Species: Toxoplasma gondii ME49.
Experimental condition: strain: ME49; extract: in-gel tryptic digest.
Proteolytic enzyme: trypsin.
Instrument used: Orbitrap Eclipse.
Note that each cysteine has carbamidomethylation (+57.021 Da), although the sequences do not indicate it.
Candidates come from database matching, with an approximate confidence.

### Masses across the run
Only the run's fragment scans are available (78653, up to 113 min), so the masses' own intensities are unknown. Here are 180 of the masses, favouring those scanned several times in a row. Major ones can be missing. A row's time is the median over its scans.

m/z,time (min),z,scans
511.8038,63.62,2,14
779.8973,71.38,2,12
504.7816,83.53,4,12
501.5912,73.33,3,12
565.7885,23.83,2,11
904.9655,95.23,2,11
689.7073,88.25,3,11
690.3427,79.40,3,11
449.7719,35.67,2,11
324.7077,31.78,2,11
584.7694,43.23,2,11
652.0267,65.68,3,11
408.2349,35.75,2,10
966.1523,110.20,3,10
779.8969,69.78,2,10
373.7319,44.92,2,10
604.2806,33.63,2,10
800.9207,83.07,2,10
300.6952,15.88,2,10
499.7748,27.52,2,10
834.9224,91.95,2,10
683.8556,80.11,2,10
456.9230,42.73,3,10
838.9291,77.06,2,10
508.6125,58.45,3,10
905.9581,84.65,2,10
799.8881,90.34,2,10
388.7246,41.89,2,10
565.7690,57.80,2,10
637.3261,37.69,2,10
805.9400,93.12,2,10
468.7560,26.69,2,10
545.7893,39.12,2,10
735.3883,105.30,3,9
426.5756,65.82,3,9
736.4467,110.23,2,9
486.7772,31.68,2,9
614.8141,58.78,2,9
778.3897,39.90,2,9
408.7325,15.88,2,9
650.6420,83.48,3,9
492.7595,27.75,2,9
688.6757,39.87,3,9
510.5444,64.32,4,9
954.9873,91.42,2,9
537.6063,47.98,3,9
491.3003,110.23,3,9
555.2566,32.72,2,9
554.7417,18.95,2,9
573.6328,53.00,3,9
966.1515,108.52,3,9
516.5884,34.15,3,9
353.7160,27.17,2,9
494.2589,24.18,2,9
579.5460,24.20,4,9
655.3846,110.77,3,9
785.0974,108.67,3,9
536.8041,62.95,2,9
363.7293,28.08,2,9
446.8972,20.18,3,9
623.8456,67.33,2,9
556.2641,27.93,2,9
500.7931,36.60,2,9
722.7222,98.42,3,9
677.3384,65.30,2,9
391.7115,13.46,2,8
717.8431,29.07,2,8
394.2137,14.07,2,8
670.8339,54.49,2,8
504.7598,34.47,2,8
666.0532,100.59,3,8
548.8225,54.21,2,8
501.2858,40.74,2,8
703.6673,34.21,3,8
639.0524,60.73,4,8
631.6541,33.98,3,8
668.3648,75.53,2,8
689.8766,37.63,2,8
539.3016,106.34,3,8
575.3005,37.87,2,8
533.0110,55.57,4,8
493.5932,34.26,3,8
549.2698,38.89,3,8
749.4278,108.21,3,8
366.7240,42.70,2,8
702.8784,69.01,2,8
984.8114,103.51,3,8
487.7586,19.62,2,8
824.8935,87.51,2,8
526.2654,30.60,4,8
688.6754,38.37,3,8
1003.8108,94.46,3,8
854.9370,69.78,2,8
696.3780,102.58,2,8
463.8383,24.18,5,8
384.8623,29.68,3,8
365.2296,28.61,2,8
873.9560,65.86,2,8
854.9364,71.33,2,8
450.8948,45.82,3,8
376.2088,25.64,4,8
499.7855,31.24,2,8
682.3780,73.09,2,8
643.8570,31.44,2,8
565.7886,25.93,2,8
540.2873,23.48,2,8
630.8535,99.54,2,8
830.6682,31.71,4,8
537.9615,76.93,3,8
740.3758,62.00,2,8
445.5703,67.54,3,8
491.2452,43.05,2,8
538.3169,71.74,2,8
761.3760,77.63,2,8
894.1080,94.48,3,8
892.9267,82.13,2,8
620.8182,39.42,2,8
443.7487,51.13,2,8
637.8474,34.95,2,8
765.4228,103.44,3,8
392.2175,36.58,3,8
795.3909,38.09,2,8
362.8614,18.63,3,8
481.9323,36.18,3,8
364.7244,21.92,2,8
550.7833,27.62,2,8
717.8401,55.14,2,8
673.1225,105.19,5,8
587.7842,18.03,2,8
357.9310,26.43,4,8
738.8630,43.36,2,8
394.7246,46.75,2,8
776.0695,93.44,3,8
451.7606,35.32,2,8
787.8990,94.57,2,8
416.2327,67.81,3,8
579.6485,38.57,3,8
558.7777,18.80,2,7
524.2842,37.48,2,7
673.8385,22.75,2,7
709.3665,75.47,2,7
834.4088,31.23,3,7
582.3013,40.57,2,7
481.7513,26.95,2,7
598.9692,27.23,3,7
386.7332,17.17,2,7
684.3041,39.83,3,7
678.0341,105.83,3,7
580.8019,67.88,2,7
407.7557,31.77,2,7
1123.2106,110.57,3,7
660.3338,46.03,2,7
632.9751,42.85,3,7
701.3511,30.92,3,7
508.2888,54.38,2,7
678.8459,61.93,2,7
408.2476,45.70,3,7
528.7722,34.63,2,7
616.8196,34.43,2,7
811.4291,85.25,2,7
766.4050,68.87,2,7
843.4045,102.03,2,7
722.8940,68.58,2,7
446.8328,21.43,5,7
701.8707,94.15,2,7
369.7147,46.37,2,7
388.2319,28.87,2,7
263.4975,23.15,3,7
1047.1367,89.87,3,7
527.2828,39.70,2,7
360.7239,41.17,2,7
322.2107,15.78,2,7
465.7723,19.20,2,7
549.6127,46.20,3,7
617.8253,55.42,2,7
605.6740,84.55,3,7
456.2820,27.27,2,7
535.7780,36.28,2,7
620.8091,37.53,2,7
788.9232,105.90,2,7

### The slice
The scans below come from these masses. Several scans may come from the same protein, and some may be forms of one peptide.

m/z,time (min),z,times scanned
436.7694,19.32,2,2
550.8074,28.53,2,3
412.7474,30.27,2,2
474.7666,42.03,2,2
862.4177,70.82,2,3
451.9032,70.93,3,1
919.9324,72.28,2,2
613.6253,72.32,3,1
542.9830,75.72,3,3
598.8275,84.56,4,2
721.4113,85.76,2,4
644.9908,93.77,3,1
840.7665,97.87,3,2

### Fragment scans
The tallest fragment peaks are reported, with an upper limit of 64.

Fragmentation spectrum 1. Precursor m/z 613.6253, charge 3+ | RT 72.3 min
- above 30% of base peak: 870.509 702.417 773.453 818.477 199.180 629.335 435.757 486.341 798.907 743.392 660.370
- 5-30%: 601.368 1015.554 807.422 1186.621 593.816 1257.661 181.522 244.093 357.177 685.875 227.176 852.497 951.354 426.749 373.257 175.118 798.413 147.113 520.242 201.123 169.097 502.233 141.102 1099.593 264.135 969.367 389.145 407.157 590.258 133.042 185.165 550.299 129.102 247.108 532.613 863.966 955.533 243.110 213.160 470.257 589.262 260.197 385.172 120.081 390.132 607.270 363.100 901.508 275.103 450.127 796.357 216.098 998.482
Sequences that fit: {"QYDLSCSDPATDIVVR": 0.99}
From: Integral membrane protein, DUF56 family protein, putative (TGME49_315930, A0A125YV30)
Explained peaks: 175.118 (y1), 373.257 (y3), 486.341 (y4), 601.368 (y5), 702.417 (y6), 773.453 (y7), 870.509 (y8), 435.757 (y8^2+), 407.157 (b3), 520.242 (b4), 607.270 (b5), 969.367 (b8), 852.497 (y8-H2O), 426.749 (y8-H2O^2+), 275.103 (b2-NH3), 389.145 (b3-H2O), 390.132 (b3-NH3), 502.233 (b4-H2O), 589.262 (b5-H2O), 951.354 (b8-H2O), 264.135 (a2), 141.102 (internal PA-CO), 169.097 (internal PA), 185.165 (internal IV-CO), 201.123 (internal LS), 213.160 (internal IV), 363.100 (internal CSD), 385.172 (internal DPAT), 450.127 (internal SCSD), 133.042 (Imm-C(cam))

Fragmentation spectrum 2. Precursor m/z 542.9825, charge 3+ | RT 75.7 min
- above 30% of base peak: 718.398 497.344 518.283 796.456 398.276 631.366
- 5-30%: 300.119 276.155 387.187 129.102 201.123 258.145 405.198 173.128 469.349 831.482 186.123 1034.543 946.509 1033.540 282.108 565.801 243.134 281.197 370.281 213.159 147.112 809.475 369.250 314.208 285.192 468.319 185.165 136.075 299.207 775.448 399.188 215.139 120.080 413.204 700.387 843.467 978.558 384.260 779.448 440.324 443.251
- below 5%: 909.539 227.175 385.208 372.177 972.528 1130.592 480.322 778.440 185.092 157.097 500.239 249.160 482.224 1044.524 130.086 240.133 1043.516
Sequences that fit: {"GKLVVPSDISLLEEK": 0.99}
From: Integral membrane protein, DUF56 family protein, putative (TGME49_315930, A0A125YV30)
Explained peaks: 147.112 (y1), 276.155 (y2), 405.198 (y3), 518.283 (y4), 631.366 (y5), 718.398 (y6), 831.482 (y7), 946.509 (y8), 1033.540 (y9), 1130.592 (y10), 565.801 (y10^2+), 186.123 (b2), 299.207 (b3), 398.276 (b4), 497.344 (b5), 796.456 (b8), 909.539 (b9), 129.102 (y1-H2O), 130.086 (y1-NH3), 258.145 (y2-H2O), 387.187 (y3-H2O), 700.387 (y6-H2O), 281.197 (b3-H2O), 480.322 (b5-NH3), 778.440 (b8-H2O), 978.558 (b10-H2O), 370.281 (a4), 469.349 (a5), 157.097 (internal PS-CO), 173.128 (internal IS-CO), 185.092 (internal PS), 185.165 (internal LV-CO), 201.123 (internal IS), 213.159 (internal LV), 215.139 (internal LE-CO), 227.175 (internal LL), 243.134 (internal LE), 282.108 (internal PSD-H2O), 300.119 (internal PSD), 314.208 (internal ISL), 372.177 (internal LEE), 399.188 (internal VPSD), 413.204 (internal PSDI), 440.324 (internal KLVV), 443.251 (internal SLLE), 1034.543 (y9 13C)

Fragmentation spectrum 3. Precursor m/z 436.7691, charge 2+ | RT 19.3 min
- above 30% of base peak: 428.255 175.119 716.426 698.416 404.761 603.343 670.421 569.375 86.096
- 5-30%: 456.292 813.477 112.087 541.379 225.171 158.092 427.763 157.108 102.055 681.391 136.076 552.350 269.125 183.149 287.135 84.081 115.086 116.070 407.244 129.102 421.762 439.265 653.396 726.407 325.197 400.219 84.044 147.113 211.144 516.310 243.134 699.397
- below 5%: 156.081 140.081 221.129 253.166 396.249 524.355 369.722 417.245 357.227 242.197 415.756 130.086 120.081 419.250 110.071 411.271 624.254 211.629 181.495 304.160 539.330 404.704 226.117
Sequences that fit: {"RLSVLER": 0.99}
From: Integral membrane protein, DUF56 family protein, putative (TGME49_315930, A0A125YV30)
Explained peaks: 175.119 (y1), 304.160 (y2), 417.245 (y3), 516.310 (y4), 603.343 (y5), 716.426 (y6), 357.227 (b3), 456.292 (b4), 569.375 (b5), 698.416 (b6), 157.108 (y1-H2O), 158.092 (y1-NH3), 287.135 (y2-NH3), 400.219 (y3-NH3), 699.397 (y6-NH3), 253.166 (b2-NH3), 439.265 (b4-NH3), 552.350 (b5-NH3), 681.391 (b6-NH3), 242.197 (a2), 541.379 (a5), 670.421 (a6), 427.763 (parent-H2O^2+), 428.255 (parent-NH3^2+), 243.134 (internal LE), 84.044 (Imm-E-H2O), 86.096 (Imm-L/I), 102.055 (Imm-E), 112.087 (Imm-R-NH3)

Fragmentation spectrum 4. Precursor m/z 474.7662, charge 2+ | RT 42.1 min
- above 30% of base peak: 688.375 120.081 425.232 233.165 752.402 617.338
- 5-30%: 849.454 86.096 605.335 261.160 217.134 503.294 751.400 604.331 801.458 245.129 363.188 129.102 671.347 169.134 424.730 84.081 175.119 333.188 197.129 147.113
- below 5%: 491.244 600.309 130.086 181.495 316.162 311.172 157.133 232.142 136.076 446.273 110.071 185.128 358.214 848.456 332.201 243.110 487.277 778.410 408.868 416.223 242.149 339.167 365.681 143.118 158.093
Sequences that fit: {"FLANGLTGR": 0.99}
From: Integral membrane protein, DUF56 family protein, putative (TGME49_315930, A0A125YV30)
Explained peaks: 175.119 (y1), 232.142 (y2), 333.188 (y3), 446.273 (y4), 503.294 (y5), 617.338 (y6), 688.375 (y7), 801.458 (y8), 261.160 (b2), 332.201 (b3), 158.093 (y1-NH3), 316.162 (y3-NH3), 600.309 (y6-NH3), 671.347 (y7-NH3), 233.165 (a2), 157.133 (internal LA-CO), 185.128 (internal LA), 243.110 (internal ANG), 86.096 (Imm-L/I), 120.081 (Imm-F)
Probably mixed in: VPFLQSEK, 2+, precursor 474.26. Ions: 147.113 (y1), 197.129 (b2), 363.188 (y3), 491.244 (y4), 604.331 (y5), 751.400 (y6), 848.456 (y7)

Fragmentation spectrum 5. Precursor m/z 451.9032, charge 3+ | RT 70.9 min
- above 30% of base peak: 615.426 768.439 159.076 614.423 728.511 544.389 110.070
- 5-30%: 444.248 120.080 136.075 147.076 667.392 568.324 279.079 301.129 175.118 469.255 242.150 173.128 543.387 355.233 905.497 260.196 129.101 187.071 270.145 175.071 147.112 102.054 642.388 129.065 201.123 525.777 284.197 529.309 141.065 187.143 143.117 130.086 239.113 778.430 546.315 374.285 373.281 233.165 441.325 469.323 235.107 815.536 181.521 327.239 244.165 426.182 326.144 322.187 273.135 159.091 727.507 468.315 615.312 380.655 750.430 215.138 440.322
Sequences that fit: {"DAVYHTVVFFR": 0.99}
From: Uncharacterized protein (TGME49_203160, S8F610)
Explained peaks: 175.118 (y1), 322.187 (y2), 469.255 (y3), 568.324 (y4), 667.392 (y5), 768.439 (y6), 905.497 (y7), 187.071 (b2), 750.430 (y6-H2O), 444.248 (y7-H2O^2+), 525.777 (y8-H2O^2+), 159.076 (a2), 110.070 (Imm-H), 120.080 (Imm-F), 136.075 (Imm-Y)

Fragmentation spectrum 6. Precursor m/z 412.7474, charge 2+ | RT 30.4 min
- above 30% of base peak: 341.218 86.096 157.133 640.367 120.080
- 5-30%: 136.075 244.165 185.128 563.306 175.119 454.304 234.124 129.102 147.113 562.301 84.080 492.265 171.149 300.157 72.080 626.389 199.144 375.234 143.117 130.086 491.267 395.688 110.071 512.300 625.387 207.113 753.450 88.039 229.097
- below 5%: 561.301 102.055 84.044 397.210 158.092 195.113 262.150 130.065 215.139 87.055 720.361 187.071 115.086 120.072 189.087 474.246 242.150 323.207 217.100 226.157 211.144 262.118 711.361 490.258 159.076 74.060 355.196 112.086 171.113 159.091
Sequences that fit: {"ALGELPPK": 0.99}
From: Integral membrane protein, DUF56 family protein, putative (TGME49_315930, A0A125YV30)
Explained peaks: 147.113 (y1), 244.165 (y2), 341.218 (y3), 454.304 (y4), 640.367 (y6), 753.450 (y7), 185.128 (b2), 242.150 (b3), 129.102 (y1-H2O), 130.086 (y1-NH3), 226.157 (y2-H2O), 323.207 (y3-H2O), 157.133 (a2), 143.117 (internal LG-CO), 159.076 (internal GE-CO), 171.113 (internal LG), 187.071 (internal GE), 195.113 (internal PP), 211.144 (internal LP), 300.157 (internal LGE), 397.210 (internal GELP), 84.044 (Imm-E-H2O), 84.080 (Imm-K-NH3), 86.096 (Imm-L/I), 102.055 (Imm-E)

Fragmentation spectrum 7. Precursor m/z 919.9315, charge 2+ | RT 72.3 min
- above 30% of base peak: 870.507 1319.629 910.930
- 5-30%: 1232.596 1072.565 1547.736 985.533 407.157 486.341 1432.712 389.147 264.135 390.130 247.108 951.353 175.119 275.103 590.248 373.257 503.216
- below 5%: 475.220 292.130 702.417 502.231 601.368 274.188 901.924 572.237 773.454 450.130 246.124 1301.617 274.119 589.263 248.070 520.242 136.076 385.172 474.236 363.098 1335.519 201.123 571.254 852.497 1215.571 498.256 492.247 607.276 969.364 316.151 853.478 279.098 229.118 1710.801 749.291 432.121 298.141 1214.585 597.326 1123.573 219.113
The same neutral mass as scan 1, in a different charge state and at about the same time. Shared peaks include that scan's b8, y1, y3, y4, y5, y6, y7 and y8.
Sequences that fit: {"QYDLSCSDPATDIVVR": 0.99}
From: Integral membrane protein, DUF56 family protein, putative (TGME49_315930, A0A125YV30)
Explained peaks: 175.119 (y1), 274.188 (y2), 373.257 (y3), 486.341 (y4), 601.368 (y5), 702.417 (y6), 773.454 (y7), 870.507 (y8), 985.533 (y9), 1072.565 (y10), 1232.596 (y11), 1319.629 (y12), 1432.712 (y13), 1547.736 (y14), 1710.801 (y15), 292.130 (b2), 407.157 (b3), 520.242 (b4), 607.276 (b5), 969.364 (b8), 852.497 (y8-H2O), 853.478 (y8-NH3), 1214.585 (y11-H2O), 1215.571 (y11-NH3), 1301.617 (y12-H2O), 274.119 (b2-H2O), 275.103 (b2-NH3), 389.147 (b3-H2O), 390.130 (b3-NH3), 502.231 (b4-H2O), 503.216 (b4-NH3), 589.263 (b5-H2O), 590.248 (b5-NH3), 749.291 (b6-H2O), 951.353 (b8-H2O), 1335.519 (b12-H2O), 264.135 (a2), 492.247 (a4), 910.930 (parent-H2O^2+), 201.123 (internal LS), 229.118 (internal DL), 248.070 (internal SC), 279.098 (internal YD), 298.141 (internal DLS-H2O), 316.151 (internal DLS), 363.098 (internal CSD), 385.172 (internal DPAT), 450.130 (internal SCSD), 498.256 (internal PATDI), 597.326 (internal PATDIV), 136.076 (Imm-Y)

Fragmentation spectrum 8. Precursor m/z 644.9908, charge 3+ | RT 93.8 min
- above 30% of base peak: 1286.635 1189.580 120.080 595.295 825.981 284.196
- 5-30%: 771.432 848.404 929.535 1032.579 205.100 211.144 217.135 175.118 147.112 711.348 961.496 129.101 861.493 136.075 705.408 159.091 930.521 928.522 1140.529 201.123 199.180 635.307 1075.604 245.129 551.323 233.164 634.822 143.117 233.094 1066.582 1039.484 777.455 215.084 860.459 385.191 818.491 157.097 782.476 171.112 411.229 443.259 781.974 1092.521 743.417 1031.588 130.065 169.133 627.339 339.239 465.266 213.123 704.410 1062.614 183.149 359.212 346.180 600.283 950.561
Sequences that fit: {"LGLMTMPPMIHWNYTK": 0.99}
From: Integral membrane protein, DUF56 family protein, putative (TGME49_315930, A0A125YV30)
Explained peaks: 147.112 (y1), 411.229 (y3), 711.348 (y5), 848.404 (y6), 961.496 (y7), 1092.521 (y8), 1189.580 (y9), 595.295 (y9^2+), 1286.635 (y10), 171.112 (b2), 284.196 (b3), 129.101 (y1-H2O), 634.822 (y10-H2O^2+), 635.307 (y10-NH3^2+), 143.117 (a2), 346.180 (internal LMT), 136.075 (Imm-Y), 159.091 (Imm-W)

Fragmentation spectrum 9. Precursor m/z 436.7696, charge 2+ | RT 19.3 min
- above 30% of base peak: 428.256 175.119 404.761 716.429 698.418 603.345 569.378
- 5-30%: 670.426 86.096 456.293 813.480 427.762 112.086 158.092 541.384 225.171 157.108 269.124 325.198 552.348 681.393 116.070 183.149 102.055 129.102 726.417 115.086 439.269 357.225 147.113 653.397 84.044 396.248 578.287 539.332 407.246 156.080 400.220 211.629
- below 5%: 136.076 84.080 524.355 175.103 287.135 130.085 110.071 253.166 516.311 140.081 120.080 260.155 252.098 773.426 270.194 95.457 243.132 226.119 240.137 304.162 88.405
Same precursor as scan 3 and at about the same time. Recurring here: that scan's b4, b5, b6, y1, y2, y4, y5 and y6.
Sequences that fit: {"RLSVLER": 0.99}
From: Integral membrane protein, DUF56 family protein, putative (TGME49_315930, A0A125YV30)
Explained peaks: 175.119 (y1), 304.162 (y2), 516.311 (y4), 603.345 (y5), 716.429 (y6), 270.194 (b2), 357.225 (b3), 456.293 (b4), 569.378 (b5), 698.418 (b6), 157.108 (y1-H2O), 158.092 (y1-NH3), 287.135 (y2-NH3), 400.220 (y3-NH3), 253.166 (b2-NH3), 439.269 (b4-NH3), 552.348 (b5-NH3), 681.393 (b6-NH3), 541.384 (a5), 670.426 (a6), 427.762 (parent-H2O^2+), 428.256 (parent-NH3^2+), 243.132 (internal LE), 84.044 (Imm-E-H2O), 86.096 (Imm-L/I), 102.055 (Imm-E), 112.086 (Imm-R-NH3)

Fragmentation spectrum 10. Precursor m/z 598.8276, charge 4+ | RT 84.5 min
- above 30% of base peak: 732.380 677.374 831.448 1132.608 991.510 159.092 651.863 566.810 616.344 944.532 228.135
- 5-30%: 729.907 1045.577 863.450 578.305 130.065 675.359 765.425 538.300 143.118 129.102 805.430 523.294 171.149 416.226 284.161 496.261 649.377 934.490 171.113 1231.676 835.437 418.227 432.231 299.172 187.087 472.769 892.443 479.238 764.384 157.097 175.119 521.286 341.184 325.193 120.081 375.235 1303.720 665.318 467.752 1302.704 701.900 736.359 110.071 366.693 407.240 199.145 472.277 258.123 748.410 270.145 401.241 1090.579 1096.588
Sequences that fit: {"VVAHNGVWAGVAVSTLVGHYSLR": 0.99}
From: Integral membrane protein, DUF56 family protein, putative (TGME49_315930, A0A125YV30)
Explained peaks: 175.119 (y1), 375.235 (y3), 538.300 (y4), 675.359 (y5), 732.380 (y6), 366.693 (y6^2+), 831.448 (y7), 416.226 (y7^2+), 944.532 (y8), 472.769 (y8^2+), 1045.577 (y9), 523.294 (y9^2+), 1132.608 (y10), 566.810 (y10^2+), 1231.676 (y11), 616.344 (y11^2+), 651.863 (y12^2+), 729.907 (y14^2+), 765.425 (y15^2+), 199.145 (b2), 407.240 (b4), 521.286 (b5), 578.305 (b6), 677.374 (b7), 863.450 (b8), 432.231 (b8^2+), 934.490 (b9), 467.752 (b9^2+), 991.510 (b10), 496.261 (b10^2+), 1090.579 (b11), 171.149 (a2), 649.377 (a7), 129.102 (internal GV-CO), 143.118 (internal VA-CO), 157.097 (internal GV), 171.113 (internal VA), 228.135 (internal AGV), 258.123 (internal WA), 299.172 (internal AGVA), 401.241 (internal VSTL), 110.071 (Imm-H), 159.092 (Imm-W)

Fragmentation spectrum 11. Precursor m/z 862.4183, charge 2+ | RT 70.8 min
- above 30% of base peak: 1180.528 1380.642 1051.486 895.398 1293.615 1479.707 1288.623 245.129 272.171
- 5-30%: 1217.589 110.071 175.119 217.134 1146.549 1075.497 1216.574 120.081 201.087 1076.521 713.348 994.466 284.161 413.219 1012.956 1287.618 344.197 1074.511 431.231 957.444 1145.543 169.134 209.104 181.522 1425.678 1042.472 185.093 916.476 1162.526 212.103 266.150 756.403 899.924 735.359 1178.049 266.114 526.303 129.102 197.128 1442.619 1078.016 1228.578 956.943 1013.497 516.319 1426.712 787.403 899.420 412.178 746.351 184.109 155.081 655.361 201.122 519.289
Sequences that fit: {"FPVSIEGVCESGSTVR": 0.99}
From: Uncharacterized protein (TGME49_203160, S8F610)
Explained peaks: 175.119 (y1), 519.289 (y5), 735.359 (y7), 895.398 (y8), 994.466 (y9), 1051.486 (y10), 1180.528 (y11), 1293.615 (y12), 1380.642 (y13), 1479.707 (y14), 245.129 (b2), 344.197 (b3), 431.231 (b4), 1162.526 (y11-H2O), 413.219 (b4-H2O), 526.303 (b5-H2O), 217.134 (a2), 169.134 (internal PV-CO), 197.128 (internal PV), 201.122 (internal SI), 266.150 (internal PVS-H2O), 284.161 (internal PVS), 120.081 (Imm-F)

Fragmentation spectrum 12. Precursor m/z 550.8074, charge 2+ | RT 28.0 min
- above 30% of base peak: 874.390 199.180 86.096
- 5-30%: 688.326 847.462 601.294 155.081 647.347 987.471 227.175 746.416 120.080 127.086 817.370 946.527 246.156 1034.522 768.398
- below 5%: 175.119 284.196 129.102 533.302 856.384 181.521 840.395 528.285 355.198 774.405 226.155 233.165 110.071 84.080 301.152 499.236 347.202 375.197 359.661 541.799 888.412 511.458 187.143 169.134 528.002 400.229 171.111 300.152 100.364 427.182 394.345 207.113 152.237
Sequences that fit: {"GPVTVNSVTAR": 0.99}
From: Uncharacterized protein (TGME49_203160, S8F610)
Explained peaks: 175.119 (y1), 246.156 (y2), 347.202 (y3), 533.302 (y5), 647.347 (y6), 746.416 (y7), 847.462 (y8), 946.527 (y9), 155.081 (b2), 355.198 (b4), 127.086 (a2), 226.155 (a3), 541.799 (parent-H2O^2+), 301.152 (internal VNS)
Probably mixed in: LLGESPEEAR, 2+, precursor 550.78. Ions: 227.175 (b2), 284.196 (b3), 375.197 (y3), 601.294 (y5), 688.326 (y6), 817.370 (y7), 874.390 (y8), 987.471 (y9)

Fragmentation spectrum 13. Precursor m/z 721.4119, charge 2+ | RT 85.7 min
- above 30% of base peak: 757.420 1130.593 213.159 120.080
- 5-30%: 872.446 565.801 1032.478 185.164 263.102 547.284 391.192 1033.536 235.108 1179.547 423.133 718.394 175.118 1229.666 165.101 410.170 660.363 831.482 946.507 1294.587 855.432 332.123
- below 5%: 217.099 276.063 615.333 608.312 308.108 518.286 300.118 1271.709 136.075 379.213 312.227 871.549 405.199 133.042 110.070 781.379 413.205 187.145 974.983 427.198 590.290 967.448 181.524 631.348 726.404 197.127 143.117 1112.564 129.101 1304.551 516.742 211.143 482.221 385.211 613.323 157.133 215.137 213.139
Relative to scan 2, the neutral mass is about 185.12 Da lighter. Shared peaks include scan 2's y3, y4, y6, y7, y8, y9, y10 and y10^2+. Shifted by that mass: that scan's b4 to 213.159 (b2 here), b5 to 312.227 (b3 here).
Sequences that fit: {"LVVPSDISLLEEK": 0.99}
From: Integral membrane protein, DUF56 family protein, putative (TGME49_315930, A0A125YV30)
Explained peaks: 405.199 (y3), 518.286 (y4), 718.394 (y6), 831.482 (y7), 946.507 (y8), 1033.536 (y9), 1130.593 (y10), 565.801 (y10^2+), 1229.666 (y11), 615.333 (y11^2+), 213.159 (b2), 312.227 (b3), 129.101 (y1-H2O), 185.164 (a2), 300.118 (internal PSD), 413.205 (internal PSDI)
Probably mixed in: FDFCDPLGVSER, 2+, precursor 721.32. Ions: 175.118 (y1), 263.102 (b2), 391.192 (y3), 410.170 (b3), 547.284 (y5), 660.363 (y6), 757.420 (y7), 872.446 (y8), 1032.478 (y9), 1179.547 (y10)

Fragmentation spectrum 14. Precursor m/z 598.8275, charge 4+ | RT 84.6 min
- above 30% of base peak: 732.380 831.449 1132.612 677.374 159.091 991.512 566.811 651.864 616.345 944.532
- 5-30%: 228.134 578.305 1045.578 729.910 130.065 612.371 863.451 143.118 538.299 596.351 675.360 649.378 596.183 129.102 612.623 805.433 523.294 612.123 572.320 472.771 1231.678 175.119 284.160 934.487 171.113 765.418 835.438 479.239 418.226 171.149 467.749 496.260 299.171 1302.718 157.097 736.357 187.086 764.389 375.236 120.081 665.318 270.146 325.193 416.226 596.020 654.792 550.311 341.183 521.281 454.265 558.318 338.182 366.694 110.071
The same precursor as scan 10 and at about the same time. Recurring here: scan 10's y9^2+, y10, y10^2+, y11, y11^2+, y12^2+, y14^2+ and y15^2+.
Sequences that fit: {"VVAHNGVWAGVAVSTLVGHYSLR": 0.99}
From: Integral membrane protein, DUF56 family protein, putative (TGME49_315930, A0A125YV30)
Explained peaks: 175.119 (y1), 375.236 (y3), 538.299 (y4), 675.360 (y5), 338.182 (y5^2+), 732.380 (y6), 366.694 (y6^2+), 831.449 (y7), 416.226 (y7^2+), 944.532 (y8), 472.771 (y8^2+), 1045.578 (y9), 523.294 (y9^2+), 1132.612 (y10), 566.811 (y10^2+), 1231.678 (y11), 616.345 (y11^2+), 1302.718 (y12), 651.864 (y12^2+), 729.910 (y14^2+), 765.418 (y15^2+), 521.281 (b5), 578.305 (b6), 677.374 (b7), 863.451 (b8), 934.487 (b9), 467.749 (b9^2+), 991.512 (b10), 496.260 (b10^2+), 171.149 (a2), 550.311 (a6), 649.378 (a7), 129.102 (internal GV-CO), 143.118 (internal VA-CO), 157.097 (internal GV), 171.113 (internal VA), 228.134 (internal AGV), 299.171 (internal AGVA), 110.071 (Imm-H), 159.091 (Imm-W)

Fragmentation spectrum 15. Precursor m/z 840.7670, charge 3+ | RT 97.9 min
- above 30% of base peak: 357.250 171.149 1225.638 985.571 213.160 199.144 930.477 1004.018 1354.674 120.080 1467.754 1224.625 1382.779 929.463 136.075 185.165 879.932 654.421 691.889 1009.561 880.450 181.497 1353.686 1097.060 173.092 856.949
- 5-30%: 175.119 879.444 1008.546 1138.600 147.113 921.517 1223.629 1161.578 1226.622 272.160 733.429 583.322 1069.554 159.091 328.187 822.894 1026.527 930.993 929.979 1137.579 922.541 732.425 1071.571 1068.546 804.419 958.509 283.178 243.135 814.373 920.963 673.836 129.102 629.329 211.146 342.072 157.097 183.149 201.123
Sequences that fit: {"VVEWFFSNEPGKDPSFPTVPIK": 0.90}
From: Uncharacterized protein (TGME49_203160, S8F610)
Explained peaks: 147.113 (y1), 357.250 (y3), 654.421 (y6), 985.571 (y9), 1382.779 (y13), 691.889 (y13^2+), 856.949 (y16^2+), 930.477 (y17^2+), 1004.018 (y18^2+), 1097.060 (y19^2+), 1161.578 (y20^2+), 199.144 (b2), 328.187 (b3), 129.102 (y1-H2O), 804.419 (y15-H2O^2+), 171.149 (a2), 283.178 (internal PGK), 629.329 (internal PSFPTV), 120.080 (Imm-F), 159.091 (Imm-W)

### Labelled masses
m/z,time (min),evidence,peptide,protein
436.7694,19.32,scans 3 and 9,RLSVLER,"Integral membrane protein, DUF56 family protein, putative (A0A125YV30)"
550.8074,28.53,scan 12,GPVTVNSVTAR,Uncharacterized protein (S8F610)
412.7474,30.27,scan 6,ALGELPPK,"Integral membrane protein, DUF56 family protein, putative (A0A125YV30)"
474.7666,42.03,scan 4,FLANGLTGR,"Integral membrane protein, DUF56 family protein, putative (A0A125YV30)"
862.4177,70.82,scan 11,FPVSIEGVCESGSTVR,Uncharacterized protein (S8F610)
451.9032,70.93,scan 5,DAVYHTVVFFR,Uncharacterized protein (S8F610)
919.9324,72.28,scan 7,QYDLSCSDPATDIVVR,"Integral membrane protein, DUF56 family protein, putative (A0A125YV30)"
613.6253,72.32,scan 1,QYDLSCSDPATDIVVR,"Integral membrane protein, DUF56 family protein, putative (A0A125YV30)"
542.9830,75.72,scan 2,GKLVVPSDISLLEEK,"Integral membrane protein, DUF56 family protein, putative (A0A125YV30)"
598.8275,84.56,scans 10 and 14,VVAHNGVWAGVAVSTLVGHYSLR,"Integral membrane protein, DUF56 family protein, putative (A0A125YV30)"
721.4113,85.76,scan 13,LVVPSDISLLEEK,"Integral membrane protein, DUF56 family protein, putative (A0A125YV30)"
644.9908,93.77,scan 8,LGLMTMPPMIHWNYTK,"Integral membrane protein, DUF56 family protein, putative (A0A125YV30)"
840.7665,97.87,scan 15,VVEWFFSNEPGKDPSFPTVPIK,Uncharacterized protein (S8F610)

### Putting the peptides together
- Scans 1, 2, 3, 4, 6, 7, 8, 9, 10, 13 and 14: 8 peptides of Integral membrane protein, DUF56 family protein, putative (TGME49_315930, A0A125YV30). These scans cover residues 2-16, 23-45, 58-73, 82-104, 128-136 and 145-152 of its 157 residues.
- Scans 5, 11, 12 and 15: 4 peptides of Uncharacterized protein (TGME49_203160, S8F610). These scans cover residues 247-262, 278-299, 340-350 and 472-482 of its 666 residues.